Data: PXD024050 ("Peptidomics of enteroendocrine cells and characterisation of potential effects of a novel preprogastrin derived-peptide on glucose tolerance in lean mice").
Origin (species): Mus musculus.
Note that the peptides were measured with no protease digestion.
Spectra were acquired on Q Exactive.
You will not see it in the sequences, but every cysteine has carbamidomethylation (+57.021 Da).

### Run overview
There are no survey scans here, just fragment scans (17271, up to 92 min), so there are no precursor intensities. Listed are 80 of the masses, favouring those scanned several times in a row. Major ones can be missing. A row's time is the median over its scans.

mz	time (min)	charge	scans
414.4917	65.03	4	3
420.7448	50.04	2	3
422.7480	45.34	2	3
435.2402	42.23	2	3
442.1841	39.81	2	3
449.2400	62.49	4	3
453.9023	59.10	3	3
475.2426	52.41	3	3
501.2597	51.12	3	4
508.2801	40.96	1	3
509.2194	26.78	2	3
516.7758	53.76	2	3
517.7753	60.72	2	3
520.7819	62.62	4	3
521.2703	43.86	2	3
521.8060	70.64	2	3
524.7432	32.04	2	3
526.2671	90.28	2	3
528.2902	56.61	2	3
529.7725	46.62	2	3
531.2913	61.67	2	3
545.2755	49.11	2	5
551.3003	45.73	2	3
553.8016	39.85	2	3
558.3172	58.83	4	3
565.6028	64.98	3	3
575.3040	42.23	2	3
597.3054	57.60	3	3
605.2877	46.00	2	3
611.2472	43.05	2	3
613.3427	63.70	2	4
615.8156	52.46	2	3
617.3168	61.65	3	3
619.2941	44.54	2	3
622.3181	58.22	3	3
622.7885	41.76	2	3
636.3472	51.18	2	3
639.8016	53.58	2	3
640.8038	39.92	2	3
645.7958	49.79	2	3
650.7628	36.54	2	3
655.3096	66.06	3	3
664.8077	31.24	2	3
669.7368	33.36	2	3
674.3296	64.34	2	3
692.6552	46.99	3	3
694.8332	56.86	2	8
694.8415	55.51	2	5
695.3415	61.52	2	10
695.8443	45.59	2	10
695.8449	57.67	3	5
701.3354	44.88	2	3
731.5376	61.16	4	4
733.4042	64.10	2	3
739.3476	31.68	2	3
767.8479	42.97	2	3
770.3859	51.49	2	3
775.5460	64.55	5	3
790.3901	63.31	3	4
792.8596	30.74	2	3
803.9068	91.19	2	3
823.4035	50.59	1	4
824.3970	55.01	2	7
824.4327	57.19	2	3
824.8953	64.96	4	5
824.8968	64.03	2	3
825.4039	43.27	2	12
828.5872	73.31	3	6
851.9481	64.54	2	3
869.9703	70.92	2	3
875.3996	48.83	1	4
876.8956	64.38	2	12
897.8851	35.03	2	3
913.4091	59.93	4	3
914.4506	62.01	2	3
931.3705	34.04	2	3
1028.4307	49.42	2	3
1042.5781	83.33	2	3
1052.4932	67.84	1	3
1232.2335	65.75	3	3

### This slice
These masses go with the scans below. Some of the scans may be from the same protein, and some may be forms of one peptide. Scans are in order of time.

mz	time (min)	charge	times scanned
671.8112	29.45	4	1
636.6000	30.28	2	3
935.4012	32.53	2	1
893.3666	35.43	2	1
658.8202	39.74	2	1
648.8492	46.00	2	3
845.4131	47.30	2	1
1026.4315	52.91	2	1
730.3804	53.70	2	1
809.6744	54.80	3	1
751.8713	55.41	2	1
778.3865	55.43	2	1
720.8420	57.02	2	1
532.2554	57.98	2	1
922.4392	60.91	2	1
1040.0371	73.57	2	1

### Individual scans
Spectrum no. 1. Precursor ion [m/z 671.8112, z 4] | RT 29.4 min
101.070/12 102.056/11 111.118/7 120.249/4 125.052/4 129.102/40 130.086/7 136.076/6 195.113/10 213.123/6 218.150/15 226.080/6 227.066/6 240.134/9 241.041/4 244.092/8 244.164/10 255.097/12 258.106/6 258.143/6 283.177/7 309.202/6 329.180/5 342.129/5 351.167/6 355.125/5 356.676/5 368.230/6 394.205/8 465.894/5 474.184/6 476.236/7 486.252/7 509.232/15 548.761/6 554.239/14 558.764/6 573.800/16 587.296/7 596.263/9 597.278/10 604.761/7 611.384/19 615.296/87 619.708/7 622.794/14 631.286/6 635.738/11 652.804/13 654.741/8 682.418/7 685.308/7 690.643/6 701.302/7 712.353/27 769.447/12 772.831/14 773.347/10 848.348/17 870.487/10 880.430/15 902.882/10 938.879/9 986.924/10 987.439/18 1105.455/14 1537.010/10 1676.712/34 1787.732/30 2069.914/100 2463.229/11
Best match: KEDLEPPAQDQEAKEQEENEEAK (confident, 99%)
Protein: Gamma-synuclein (Sncg, Q9Z0F7)
Interpreted peaks: 2069.914 is y18, 615.296 is b5, 129.102 is y1-H2O, 1676.712 is y14, 1787.732 is y15-NH3, 712.353 is b6, 848.348 is y7, 218.150 is y2, 880.430 is b8, 509.232 is int. PPAQD, 772.831 is y13-NH3++, 1105.455 is y9, 652.804 is y11++, 101.070 is immonium Q, 102.056 is immonium E, 597.278 is b5-H2O, 195.113 is int. PP, 986.924 is y17++, 902.882 is y15++, 240.134 is b2-H2O, 244.092 is int. QD, 394.205 is int. PPAQ, 587.296 is a5, 476.236 is y4, 130.086 is y1-NH3, 701.302 is y6-H2O, 486.252 is b4, 258.106 is int. QE, 258.143 is b2, 690.643 is y18+++, 329.180 is y3-H2O, 356.676 is b6++

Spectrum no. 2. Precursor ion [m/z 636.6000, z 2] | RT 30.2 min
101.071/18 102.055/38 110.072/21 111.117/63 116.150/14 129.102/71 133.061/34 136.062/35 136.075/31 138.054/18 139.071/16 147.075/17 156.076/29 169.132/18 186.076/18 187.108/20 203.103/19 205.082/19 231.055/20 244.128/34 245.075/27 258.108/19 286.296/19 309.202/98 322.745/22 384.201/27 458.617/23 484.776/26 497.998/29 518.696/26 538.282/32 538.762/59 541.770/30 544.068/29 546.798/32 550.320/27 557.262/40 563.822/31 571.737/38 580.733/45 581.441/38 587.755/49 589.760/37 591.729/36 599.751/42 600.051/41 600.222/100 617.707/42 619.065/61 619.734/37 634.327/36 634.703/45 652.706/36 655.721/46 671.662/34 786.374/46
Best match: unidentified

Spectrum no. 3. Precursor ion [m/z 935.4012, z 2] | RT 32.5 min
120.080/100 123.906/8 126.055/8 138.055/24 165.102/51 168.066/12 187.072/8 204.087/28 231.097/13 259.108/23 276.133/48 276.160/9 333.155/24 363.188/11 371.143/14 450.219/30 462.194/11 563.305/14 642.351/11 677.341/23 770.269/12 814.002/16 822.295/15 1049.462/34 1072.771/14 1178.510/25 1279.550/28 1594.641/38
Best match: FQGEETENEENLSSEK (confident, 99%)
Protein: Protein transport protein Sec16A (Sec16a, E9QAT4)
Interpreted peaks: 120.080 is immonium F, 276.133 is b2, 1594.641 is b14, 1049.462 is y9, 450.219 is y4, 1279.550 is y11, 1178.510 is y10, 333.155 is b3, 259.108 is b2-NH3, 677.341 is y6, 563.305 is y5, 231.097 is int. ET, 363.188 is y3, 462.194 is b4, 276.160 is y2, 187.072 is int. GE

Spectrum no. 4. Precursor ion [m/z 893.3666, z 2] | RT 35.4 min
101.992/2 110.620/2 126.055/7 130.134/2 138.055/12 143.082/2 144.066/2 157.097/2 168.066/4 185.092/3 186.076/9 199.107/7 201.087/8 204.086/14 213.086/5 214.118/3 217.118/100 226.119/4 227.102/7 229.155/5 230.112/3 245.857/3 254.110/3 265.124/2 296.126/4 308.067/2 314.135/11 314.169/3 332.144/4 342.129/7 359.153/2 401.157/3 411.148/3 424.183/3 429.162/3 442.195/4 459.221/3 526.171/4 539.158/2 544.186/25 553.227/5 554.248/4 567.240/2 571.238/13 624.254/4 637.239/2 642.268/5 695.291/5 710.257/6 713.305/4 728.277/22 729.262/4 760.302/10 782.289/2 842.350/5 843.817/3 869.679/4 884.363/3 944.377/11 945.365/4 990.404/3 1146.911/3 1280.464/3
Best match: EAAPDTGAEPSPEDSDPT (probable, 90%)
Protein: Cell cycle and apoptosis regulator protein 2 (Ccar2, Q8VDP4)
Interpreted peaks: 217.118 is y2, 544.186 is int. PEDSD, 571.238 is int. PDTGAE, 944.377 is y9, 314.135 is y3-H2O, 760.302 is y7, 201.087 is b2, 227.102 is int. EP, 199.107 is y2-H2O, 342.129 is int. PED, 642.268 is b7, 842.350 is b9, 695.291 is b8-H2O, 213.086 is int. PD, 442.195 is int. PDTGA, 624.254 is b7-H2O, 332.144 is y3, 713.305 is b8, 185.092 is int. PS, 230.112 is int. TGA, 254.110 is b3-H2O, 429.162 is int. SPED, 884.363 is parent-H2O++, 567.240 is b6-H2O, 359.153 is int. TGAE, 143.082 is int. AA, 157.097 is int. PS-CO

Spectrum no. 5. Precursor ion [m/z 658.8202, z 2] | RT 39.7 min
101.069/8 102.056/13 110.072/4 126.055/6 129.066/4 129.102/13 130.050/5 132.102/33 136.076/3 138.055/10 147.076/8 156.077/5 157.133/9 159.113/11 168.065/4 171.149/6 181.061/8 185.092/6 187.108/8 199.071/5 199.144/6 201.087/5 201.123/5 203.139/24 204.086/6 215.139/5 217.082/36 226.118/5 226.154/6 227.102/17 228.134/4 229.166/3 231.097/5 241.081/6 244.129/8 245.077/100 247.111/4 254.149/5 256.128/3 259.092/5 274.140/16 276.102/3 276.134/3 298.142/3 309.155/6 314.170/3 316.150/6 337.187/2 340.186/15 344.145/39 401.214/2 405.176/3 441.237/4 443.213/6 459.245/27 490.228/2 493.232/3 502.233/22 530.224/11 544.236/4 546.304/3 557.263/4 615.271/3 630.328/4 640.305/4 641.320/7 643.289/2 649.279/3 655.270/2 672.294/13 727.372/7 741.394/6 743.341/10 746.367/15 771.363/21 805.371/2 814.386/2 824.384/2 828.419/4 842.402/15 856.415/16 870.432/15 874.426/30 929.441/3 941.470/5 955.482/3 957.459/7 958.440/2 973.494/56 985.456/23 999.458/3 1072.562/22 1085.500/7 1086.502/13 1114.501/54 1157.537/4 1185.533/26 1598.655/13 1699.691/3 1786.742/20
Best match: DEVVQREEEAI (confident, 99%)
Protein: Endoplasmin (Hsp90b1, P08113)
Interpreted peaks: 245.077 is b2, 973.494 is y8, 1114.501 is b9, 344.145 is b3, 217.082 is a2, 132.102 is y1, 874.426 is y7, 1185.533 is b10, 203.139 is y2, 985.456 is b8, 1072.562 is y9, 856.415 is b7, 746.367 is y6, 1086.502 is a9, 102.056 is immonium E, 101.069 is immonium Q, 727.372 is b6, 957.459 is a8, 171.149 is int. VV-CO, 316.150 is a3, 241.081 is int. EE-H2O, 443.213 is b4, 199.144 is int. VV, 231.097 is int. EE-CO, 201.087 is int. EA, 259.092 is int. EE, 1157.537 is a10, 228.134 is int. VQ, 544.236 is int. REEE, 828.419 is a7, 955.482 is y8-H2O, 493.232 is b8++, 314.170 is y3-H2O

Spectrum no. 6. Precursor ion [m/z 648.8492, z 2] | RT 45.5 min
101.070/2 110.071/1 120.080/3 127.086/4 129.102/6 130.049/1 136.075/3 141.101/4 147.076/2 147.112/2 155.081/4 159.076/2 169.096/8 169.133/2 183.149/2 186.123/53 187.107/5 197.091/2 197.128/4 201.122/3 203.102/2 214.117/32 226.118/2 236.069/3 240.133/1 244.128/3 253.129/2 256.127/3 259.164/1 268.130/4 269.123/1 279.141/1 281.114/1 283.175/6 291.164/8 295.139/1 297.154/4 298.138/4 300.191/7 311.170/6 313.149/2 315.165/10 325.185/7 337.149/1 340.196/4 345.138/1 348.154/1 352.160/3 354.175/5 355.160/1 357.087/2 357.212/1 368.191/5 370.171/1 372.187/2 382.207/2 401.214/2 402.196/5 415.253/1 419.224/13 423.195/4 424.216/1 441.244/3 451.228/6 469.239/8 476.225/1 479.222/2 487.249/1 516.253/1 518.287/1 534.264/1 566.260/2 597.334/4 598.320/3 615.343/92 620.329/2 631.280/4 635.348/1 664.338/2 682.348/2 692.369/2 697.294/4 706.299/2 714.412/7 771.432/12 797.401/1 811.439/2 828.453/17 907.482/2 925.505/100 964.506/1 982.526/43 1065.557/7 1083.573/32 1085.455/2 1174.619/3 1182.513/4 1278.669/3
Best match: NVTGPGGVPVQGSK (confident, 99%)
Protein: Y-box-binding protein 1 (Ybx1, P62960)
Interpreted peaks: 925.505 is y10, 615.343 is y6, 186.123 is a2, 982.526 is y11, 1083.573 is y12, 214.117 is b2, 828.453 is y9, 419.224 is y4, 771.432 is y8, 315.165 is b3, 469.239 is b5, 291.164 is y3, 714.412 is y7, 1065.557 is y12-H2O, 325.185 is int. PVQ, 311.170 is int. PGGV, 129.102 is y1-H2O, 451.228 is b5-H2O, 354.175 is b4-H2O, 402.196 is y4-NH3, 297.154 is b3-H2O, 127.086 is int. GP-CO, 155.081 is int. GP, 298.138 is b3-NH3, 197.128 is int. VP, 597.334 is y6-H2O, 256.127 is int. TGP, 598.320 is y6-NH3, 441.244 is a5, 201.122 is int. VT, 159.076 is int. TG, 197.091 is b2-NH3, 169.133 is int. VP-CO, 664.338 is b8-H2O, 101.070 is immonium Q, 401.214 is y4-H2O, 147.112 is y1, 313.149 is int. TGPG, 372.187 is b4, 682.348 is b8, 382.207 is int. PVQG, 518.287 is y5, 269.123 is int. GPGG, 355.160 is b4-NH3

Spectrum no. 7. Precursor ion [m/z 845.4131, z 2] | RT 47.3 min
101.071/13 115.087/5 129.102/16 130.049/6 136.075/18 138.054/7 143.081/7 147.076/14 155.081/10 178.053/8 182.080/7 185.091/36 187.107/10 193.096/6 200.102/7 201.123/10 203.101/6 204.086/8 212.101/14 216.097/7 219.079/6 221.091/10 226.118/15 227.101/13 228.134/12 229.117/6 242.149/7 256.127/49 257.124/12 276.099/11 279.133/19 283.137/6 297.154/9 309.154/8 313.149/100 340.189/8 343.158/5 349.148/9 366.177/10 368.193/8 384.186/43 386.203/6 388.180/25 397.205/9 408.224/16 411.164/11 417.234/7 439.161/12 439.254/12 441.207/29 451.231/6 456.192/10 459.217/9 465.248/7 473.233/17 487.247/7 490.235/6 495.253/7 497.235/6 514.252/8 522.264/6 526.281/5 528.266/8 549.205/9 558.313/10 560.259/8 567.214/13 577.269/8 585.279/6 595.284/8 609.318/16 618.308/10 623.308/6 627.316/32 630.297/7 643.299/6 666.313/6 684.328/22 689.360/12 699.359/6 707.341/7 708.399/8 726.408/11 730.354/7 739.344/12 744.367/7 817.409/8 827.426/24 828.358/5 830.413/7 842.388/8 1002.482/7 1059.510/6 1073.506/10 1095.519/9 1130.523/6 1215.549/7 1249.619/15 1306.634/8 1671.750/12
Best match: [+42.0106]-AAAGAGPGPGVSAGPGPGAAAS (probable, 90%)
Protein: Set1/Ash2 histone methyltransferase complex subunit ASH2 (Ash2l, Q91X20)
Interpreted peaks: 313.149 is b4, 256.127 is b3, 384.186 is b5, 185.091 is b2, 441.207 is b6, 684.328 is y9, 473.233 is y6, 408.224 is int. PGPGV, 1249.619 is y16, 226.118 is int. AGP, 212.101 is int. GPG, 257.124 is int. AGAG, 228.134 is a3, 366.177 is b5-H2O, 297.154 is int. PGAA, 595.284 is b8, 577.269 is b8-H2O, 368.193 is int. PGAAA, 309.154 is int. GPGP, 1306.634 is y17, 200.102 is int. AAG, 495.253 is int. PGPGVS, 830.413 is b11-H2O, 216.097 is int. SAG, 283.137 is int. GAGP, 666.313 is y9-H2O, 451.231 is int. PGPGAA

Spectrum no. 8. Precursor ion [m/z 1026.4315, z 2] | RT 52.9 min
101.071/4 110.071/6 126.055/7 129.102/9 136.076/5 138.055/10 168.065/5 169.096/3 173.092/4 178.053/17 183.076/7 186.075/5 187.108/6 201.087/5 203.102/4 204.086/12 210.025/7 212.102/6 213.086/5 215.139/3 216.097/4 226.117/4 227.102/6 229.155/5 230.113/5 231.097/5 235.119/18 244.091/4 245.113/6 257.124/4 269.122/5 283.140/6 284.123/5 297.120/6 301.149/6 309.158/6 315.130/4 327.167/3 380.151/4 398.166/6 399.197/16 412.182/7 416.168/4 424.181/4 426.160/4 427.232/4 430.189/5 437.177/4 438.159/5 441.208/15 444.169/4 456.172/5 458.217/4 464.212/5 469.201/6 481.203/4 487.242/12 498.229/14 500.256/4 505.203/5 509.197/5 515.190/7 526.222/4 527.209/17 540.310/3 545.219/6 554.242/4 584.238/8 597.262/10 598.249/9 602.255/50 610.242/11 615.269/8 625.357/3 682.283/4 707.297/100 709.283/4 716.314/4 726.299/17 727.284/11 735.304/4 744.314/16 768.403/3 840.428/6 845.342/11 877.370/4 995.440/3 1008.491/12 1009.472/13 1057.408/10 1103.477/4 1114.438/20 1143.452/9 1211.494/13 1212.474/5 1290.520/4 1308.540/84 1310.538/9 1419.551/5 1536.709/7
Best match: AQTEGGAEPPGPDAGDPHSDF (confident, 98%)
Protein: Proline-rich protein 15-like protein (Prr15l, Q8JZM2)
Interpreted peaks: 1308.540 is y13, 602.255 is y5, 1114.438 is y11, 527.209 is b6-NH3, 726.299 is b8-H2O, 744.314 is b8, 1211.494 is y12, 727.284 is b8-NH3, 845.342 is y8, 597.262 is b7-H2O, 1057.408 is y10, 598.249 is b7-NH3, 615.269 is b7, 584.238 is y5-H2O, 412.182 is b4-H2O, 183.076 is b2-NH3, 301.149 is b3, 283.140 is b3-H2O, 469.201 is b5-H2O, 110.071 is immonium H, 456.172 is int. PDAGD, 430.189 is b4, 464.212 is int. PPGPD, 284.123 is b3-NH3, 505.203 is y4, 1290.520 is y13-H2O, 101.071 is immonium Q, 315.130 is int. EGGA, 437.177 is int. DPHS, 716.314 is a8, 244.091 is int. EGG, 526.222 is b6-H2O, 877.370 is b19-H2O++, 995.440 is b11

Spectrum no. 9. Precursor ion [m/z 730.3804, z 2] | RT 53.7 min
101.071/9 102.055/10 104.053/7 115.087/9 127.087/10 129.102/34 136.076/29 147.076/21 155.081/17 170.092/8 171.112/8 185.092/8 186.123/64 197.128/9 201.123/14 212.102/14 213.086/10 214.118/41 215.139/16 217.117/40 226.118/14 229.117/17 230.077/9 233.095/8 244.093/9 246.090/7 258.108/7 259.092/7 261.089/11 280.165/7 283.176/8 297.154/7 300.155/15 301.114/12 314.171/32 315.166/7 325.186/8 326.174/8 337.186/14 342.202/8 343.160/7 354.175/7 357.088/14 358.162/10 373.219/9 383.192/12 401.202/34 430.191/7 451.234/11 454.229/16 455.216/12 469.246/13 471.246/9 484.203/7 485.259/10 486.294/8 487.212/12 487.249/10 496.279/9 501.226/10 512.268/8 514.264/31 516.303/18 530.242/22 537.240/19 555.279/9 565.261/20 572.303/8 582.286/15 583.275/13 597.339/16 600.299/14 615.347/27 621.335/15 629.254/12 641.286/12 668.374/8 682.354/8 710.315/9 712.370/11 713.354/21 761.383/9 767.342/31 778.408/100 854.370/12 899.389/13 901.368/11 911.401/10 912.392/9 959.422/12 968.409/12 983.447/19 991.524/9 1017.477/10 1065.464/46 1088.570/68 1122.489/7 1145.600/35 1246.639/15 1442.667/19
Against scan 6, the neutral mass is about 163.06 Da heavier. Recurring here: scan 6's b2, b3, b5 and b8. Moved by the same mass: that scan's y3 to 454.229 (y4 here), y4 to 582.286 (y5 here), y6 to 778.408 (y7 here), y9 to 991.524 (y10 here), y10 to 1088.570 (y11 here).
Best match: NVTGPGGVPVQGSKY (confident, 99%)
Protein: Y-box-binding protein 1 (Ybx1, P62960)
Interpreted peaks: 778.408 is y7, 1088.570 is y11, 186.123 is a2, 214.118 is b2, 1145.600 is y12, 136.076 is immonium Y, 565.261 is y5-NH3, 454.229 is y4, 597.339 is int. PVQGSK, 1246.639 is y13, 582.286 is y5, 212.102 is int. GPG, 583.275 is b7, 469.246 is b5, 451.234 is b5-H2O, 761.383 is b9-H2O, 101.071 is immonium Q, 991.524 is y10, 325.186 is int. PVQ, 682.354 is b8, 297.154 is b3-H2O, 315.166 is b3, 354.175 is b4-H2O

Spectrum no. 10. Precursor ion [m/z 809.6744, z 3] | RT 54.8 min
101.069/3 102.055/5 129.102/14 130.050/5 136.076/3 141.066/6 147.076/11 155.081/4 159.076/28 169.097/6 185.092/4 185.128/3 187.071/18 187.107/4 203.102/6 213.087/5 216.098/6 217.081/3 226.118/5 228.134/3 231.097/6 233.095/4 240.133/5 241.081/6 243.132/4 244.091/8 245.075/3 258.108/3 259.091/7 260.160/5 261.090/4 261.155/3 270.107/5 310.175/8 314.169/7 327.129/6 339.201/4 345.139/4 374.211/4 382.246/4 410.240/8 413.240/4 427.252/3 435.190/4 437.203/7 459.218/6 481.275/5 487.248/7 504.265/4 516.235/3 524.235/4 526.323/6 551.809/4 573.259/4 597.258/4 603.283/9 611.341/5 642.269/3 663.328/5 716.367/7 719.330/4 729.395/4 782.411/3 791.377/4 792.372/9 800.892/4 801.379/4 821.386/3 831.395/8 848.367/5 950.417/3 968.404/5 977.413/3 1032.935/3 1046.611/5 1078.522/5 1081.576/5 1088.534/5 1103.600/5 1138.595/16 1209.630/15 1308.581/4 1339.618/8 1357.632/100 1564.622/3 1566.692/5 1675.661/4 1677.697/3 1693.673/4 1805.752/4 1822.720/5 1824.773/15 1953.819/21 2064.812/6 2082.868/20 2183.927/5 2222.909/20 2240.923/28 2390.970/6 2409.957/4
Best match: DAGTEEEEEETEKESTEKDEL (confident, 99%)
Protein: Endoplasmin (Hsp90b1, P08113)
Interpreted peaks: 2240.923 is y19, 159.076 is a2, 1953.819 is y16, 2082.868 is y17, 2222.909 is y19-H2O, 187.071 is b2, 1824.773 is y15, 244.091 is b3, 216.098 is a3, 327.129 is b4-H2O, 1078.522 is y9, 1566.692 is y13, 2183.927 is y18, 968.404 is y16-H2O++, 102.055 is immonium E, 848.367 is y14++, 504.265 is y4, 345.139 is b4, 719.330 is y12++, 243.132 is y2-H2O, 950.417 is y8, 977.413 is y16++, 1032.935 is y17-H2O++, 821.386 is y7

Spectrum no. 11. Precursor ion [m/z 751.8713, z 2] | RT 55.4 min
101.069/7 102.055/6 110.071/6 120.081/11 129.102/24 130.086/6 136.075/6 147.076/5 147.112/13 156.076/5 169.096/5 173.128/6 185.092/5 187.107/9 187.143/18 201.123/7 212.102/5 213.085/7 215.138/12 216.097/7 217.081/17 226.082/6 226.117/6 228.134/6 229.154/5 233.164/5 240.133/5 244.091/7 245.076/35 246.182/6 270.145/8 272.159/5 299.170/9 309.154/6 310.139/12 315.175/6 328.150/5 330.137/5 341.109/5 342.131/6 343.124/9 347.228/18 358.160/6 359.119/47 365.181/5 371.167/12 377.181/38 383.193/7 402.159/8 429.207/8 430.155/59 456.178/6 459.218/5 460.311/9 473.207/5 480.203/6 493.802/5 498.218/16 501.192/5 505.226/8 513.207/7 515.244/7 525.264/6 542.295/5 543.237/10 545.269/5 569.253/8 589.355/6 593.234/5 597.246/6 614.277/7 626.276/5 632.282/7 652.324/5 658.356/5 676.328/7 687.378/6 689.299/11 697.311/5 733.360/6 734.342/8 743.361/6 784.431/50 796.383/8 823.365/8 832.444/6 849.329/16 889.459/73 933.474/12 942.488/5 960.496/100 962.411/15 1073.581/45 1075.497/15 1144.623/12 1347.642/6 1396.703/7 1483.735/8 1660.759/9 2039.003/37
Best match: DENALAGNEELTVK (confident, 99%)
Protein: Endoplasmin (Hsp90b1, P08113)
Interpreted peaks: 960.496 is y9, 889.459 is y8, 430.155 is b4, 359.119 is b3, 1073.581 is y10, 245.076 is b2, 129.102 is y1-H2O, 187.143 is int. LT-CO, 347.228 is y3, 217.081 is a2, 147.112 is y1, 215.138 is int. LT, 1144.623 is y11, 543.237 is b5, 460.311 is y4, 299.170 is int. NAL, 402.159 is a4, 201.123 is int. TV, 216.097 is int. EN-CO, 614.277 is b6, 244.091 is int. EN, 515.244 is a5, 226.082 is int. EN-H2O, 743.361 is parent-NH3++, 130.086 is y1-NH3, 102.055 is immonium E, 597.246 is b6-NH3, 589.355 is y5, 246.182 is y2, 832.444 is y7, 173.128 is int. TV-CO, 341.109 is b3-H2O, 942.488 is y9-H2O, 229.154 is y2-NH3

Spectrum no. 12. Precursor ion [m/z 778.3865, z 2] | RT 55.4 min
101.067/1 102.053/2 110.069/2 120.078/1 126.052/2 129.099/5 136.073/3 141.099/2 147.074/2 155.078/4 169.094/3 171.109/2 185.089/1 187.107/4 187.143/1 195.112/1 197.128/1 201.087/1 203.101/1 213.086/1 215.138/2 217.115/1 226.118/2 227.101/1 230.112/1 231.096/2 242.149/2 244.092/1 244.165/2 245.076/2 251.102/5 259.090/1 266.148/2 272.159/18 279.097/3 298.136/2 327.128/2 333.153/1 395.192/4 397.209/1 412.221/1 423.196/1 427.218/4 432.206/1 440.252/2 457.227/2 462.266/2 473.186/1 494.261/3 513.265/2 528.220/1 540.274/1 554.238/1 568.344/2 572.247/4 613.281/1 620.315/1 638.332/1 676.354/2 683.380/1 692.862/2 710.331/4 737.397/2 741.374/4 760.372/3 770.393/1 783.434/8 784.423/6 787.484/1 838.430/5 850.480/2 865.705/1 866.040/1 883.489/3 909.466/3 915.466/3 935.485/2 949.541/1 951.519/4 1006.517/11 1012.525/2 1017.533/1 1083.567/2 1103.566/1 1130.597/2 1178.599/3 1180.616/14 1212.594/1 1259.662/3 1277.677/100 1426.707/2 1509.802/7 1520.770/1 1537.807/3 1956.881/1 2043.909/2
Best match: DYPPAEVTDKPAPGV (confident, 99%)
Protein: LIM domain and actin-binding protein 1 (Lima1, Q9ERG0)
Interpreted peaks: 1277.677 is y13, 272.159 is y3, 1180.616 is y12, 784.423 is y8, 251.102 is a2, 395.192 is int. PPAE, 279.097 is b2, 1259.662 is y13-H2O, 883.489 is y9, 494.261 is int. PPAEV, 440.252 is y5, 266.148 is int. PPA, 1012.525 is y10, 568.344 is y6, 226.118 is int. APG, 1083.567 is y11, 613.281 is int. PAEVTD, 412.221 is int. DKPA, 195.112 is int. PP, 397.209 is int. PAEV, 201.087 is int. AE, 683.380 is y7

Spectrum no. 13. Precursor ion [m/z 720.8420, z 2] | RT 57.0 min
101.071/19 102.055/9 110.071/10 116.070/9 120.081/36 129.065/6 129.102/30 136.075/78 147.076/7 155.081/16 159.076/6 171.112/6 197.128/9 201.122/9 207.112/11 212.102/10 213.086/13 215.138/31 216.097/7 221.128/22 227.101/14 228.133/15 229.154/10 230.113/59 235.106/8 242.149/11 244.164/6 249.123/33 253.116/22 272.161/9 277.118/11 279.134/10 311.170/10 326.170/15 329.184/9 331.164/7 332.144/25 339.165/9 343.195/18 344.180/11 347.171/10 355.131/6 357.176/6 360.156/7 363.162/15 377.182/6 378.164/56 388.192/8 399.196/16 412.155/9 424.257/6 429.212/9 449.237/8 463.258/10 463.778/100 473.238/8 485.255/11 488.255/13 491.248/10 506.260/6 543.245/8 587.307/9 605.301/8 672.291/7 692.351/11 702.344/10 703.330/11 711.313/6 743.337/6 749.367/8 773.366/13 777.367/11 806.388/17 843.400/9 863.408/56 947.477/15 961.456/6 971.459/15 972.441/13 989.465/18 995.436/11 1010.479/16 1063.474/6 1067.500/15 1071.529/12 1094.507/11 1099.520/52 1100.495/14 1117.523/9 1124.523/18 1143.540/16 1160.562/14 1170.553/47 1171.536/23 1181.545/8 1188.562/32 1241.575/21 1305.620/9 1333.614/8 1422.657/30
Best match: QAFVEREEQAYA (confident, 99%)
Protein: Secernin-2 (Scrn2, Q8VCA8)
Interpreted peaks: 136.075 is immonium Y, 1099.520 is b9-H2O, 1170.553 is b10-H2O, 120.081 is immonium F, 1188.562 is b10, 1171.536 is b10-NH3, 253.116 is y2, 1241.575 is y10, 101.071 is a1, 989.465 is b8, 363.162 is int. QAY, 971.459 is b8-H2O, 1100.495 is b9-NH3, 1160.562 is a10, 972.441 is b8-NH3, 995.436 is y8, 1094.507 is y9, 347.171 is b3, 102.055 is immonium E, 1117.523 is b9, 843.400 is b7-NH3, 429.212 is b4-NH3, 1333.614 is b11-H2O, 235.106 is y2-H2O

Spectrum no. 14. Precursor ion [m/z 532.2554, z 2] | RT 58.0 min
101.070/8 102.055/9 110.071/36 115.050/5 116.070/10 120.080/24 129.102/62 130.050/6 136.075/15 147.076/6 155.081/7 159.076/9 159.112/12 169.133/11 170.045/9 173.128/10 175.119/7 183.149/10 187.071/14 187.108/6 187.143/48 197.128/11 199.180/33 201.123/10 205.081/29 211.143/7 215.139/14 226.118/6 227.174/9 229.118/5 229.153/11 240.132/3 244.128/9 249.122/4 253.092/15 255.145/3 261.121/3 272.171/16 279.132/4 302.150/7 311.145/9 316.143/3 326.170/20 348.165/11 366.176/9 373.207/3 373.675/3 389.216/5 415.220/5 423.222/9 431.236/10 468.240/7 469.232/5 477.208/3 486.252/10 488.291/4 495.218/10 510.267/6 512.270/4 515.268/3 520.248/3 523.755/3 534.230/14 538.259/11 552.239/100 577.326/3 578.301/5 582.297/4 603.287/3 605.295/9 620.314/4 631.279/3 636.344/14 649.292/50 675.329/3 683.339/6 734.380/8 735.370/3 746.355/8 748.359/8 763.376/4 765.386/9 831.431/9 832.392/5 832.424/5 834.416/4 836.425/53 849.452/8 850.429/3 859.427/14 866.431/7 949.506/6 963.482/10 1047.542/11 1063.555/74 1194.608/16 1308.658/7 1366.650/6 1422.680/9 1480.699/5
Best match: HDLEGPPLDA (confident, 99%)
Protein: Poly(rC)-binding protein 1 (Pcbp1, P60335)
Interpreted peaks: 552.239 is b5, 649.292 is b6, 110.071 is immonium H, 205.081 is y2, 326.170 is int. PLD, 253.092 is b2, 859.427 is b8, 187.071 is y2-H2O, 534.230 is b5-H2O, 348.165 is b3-H2O, 495.218 is b4, 423.222 is int. PPLD, 831.431 is a8, 366.176 is b3, 102.055 is immonium E, 415.220 is y4, 512.270 is y5, 373.675 is b7++, 631.279 is b6-H2O, 477.208 is b4-H2O, 316.143 is b6-H2O++

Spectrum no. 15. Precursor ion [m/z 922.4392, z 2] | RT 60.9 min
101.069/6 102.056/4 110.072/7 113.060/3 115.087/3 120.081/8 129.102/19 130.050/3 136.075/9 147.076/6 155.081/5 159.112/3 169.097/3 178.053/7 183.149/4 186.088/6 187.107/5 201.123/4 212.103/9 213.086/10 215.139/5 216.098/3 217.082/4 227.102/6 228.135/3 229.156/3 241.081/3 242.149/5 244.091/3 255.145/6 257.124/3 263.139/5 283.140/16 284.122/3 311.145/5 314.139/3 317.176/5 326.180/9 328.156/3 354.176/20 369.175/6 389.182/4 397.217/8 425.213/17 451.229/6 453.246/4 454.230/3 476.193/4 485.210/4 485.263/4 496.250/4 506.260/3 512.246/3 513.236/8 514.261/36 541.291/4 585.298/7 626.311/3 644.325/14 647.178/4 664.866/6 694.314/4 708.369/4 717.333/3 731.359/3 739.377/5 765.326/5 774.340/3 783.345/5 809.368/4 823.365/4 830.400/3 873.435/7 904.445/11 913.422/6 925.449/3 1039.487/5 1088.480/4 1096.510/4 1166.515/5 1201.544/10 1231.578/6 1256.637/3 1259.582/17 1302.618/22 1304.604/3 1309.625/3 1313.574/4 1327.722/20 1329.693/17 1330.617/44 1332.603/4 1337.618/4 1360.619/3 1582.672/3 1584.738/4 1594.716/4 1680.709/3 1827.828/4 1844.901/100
Best match: GAPLREDWNGYAPGGAAAA (probable, 90%)
Protein: Homeobox protein CDX-2 (Cdx2, P43241)
Interpreted peaks: 1330.617 is b12, 514.261 is y7, 1302.618 is a12, 1259.582 is b11, 136.075 is immonium Y, 585.298 is y8, 913.422 is parent-H2O++, 1231.578 is a11, 1039.487 is b9, 739.377 is b7, 1088.480 is y12-NH3, 1096.510 is b10, 1313.574 is b12-NH3, 102.056 is immonium E, 1594.716 is b16-H2O, 925.449 is b8

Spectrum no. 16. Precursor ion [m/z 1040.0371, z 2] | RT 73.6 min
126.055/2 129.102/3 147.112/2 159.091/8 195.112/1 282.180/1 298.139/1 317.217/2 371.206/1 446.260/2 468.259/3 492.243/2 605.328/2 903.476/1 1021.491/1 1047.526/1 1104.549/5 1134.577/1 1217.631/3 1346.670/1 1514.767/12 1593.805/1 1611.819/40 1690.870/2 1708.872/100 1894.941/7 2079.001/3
Best match: IAWPPPAELGGSGSALEEGIK (confident, 99%)
Protein: LIM domain and actin-binding protein 1 (Lima1, Q9ERG0)
Interpreted peaks: 1708.872 is y18, 1611.819 is y17, 1514.767 is y16, 159.091 is immonium W, 1894.941 is y19, 1104.549 is y12, 129.102 is y1-H2O, 1217.631 is y13, 468.259 is b4, 1690.870 is y18-H2O, 317.217 is y3, 446.260 is y4, 492.243 is int. PPPAE, 147.112 is y1, 605.328 is int. PPPAEL, 1047.526 is y11, 1593.805 is y17-H2O, 371.206 is b3, 1346.670 is y14, 195.112 is int. PP, 903.476 is y9, 298.139 is int. PAE

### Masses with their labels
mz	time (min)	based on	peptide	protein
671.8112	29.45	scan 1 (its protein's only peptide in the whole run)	KEDLEPPAQDQEAKEQEENEEAK	Sncg (rests on one peptide)
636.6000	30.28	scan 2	unknown	-
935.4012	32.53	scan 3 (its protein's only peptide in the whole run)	FQGEETENEENLSSEK	Sec16a (rests on one peptide)
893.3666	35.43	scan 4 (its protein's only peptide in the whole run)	EAAPDTGAEPSPEDSDPT	Ccar2 (rests on one peptide)
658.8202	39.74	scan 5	DEVVQREEEAI	Hsp90b1
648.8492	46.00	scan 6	NVTGPGGVPVQGSK	Ybx1
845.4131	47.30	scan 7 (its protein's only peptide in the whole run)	[+42.0106]-AAAGAGPGPGVSAGPGPGAAAS	Ash2l (rests on one peptide)
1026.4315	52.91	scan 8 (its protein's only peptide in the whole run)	AQTEGGAEPPGPDAGDPHSDF	Prr15l (rests on one peptide)
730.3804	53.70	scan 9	NVTGPGGVPVQGSKY	Ybx1
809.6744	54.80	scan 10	DAGTEEEEEETEKESTEKDEL	Hsp90b1
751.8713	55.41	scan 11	DENALAGNEELTVK	Hsp90b1
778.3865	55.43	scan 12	DYPPAEVTDKPAPGV	Lima1
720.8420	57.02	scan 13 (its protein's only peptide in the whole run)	QAFVEREEQAYA	Scrn2 (rests on one peptide)
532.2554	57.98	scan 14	HDLEGPPLDA	Pcbp1
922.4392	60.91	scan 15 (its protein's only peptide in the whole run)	GAPLREDWNGYAPGGAAAA	Cdx2 (rests on one peptide)
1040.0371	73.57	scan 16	IAWPPPAELGGSGSALEEGIK	Lima1

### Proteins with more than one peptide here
- Scans 5, 10 and 11: 3 peptides of Endoplasmin (Hsp90b1, P08113). These scans cover residues 46-56, 122-135 and 782-802 of its 802 residues.
- Scans 6 and 9: 2 peptides of Y-box-binding protein 1 (Ybx1, P62960). These scans cover residues 122-136 of its 322 residues.
- Scans 12 and 16: 2 peptides of LIM domain and actin-binding protein 1 (Lima1, Q9ERG0). These scans cover residues 102-116 and 528-548 of its 753 residues.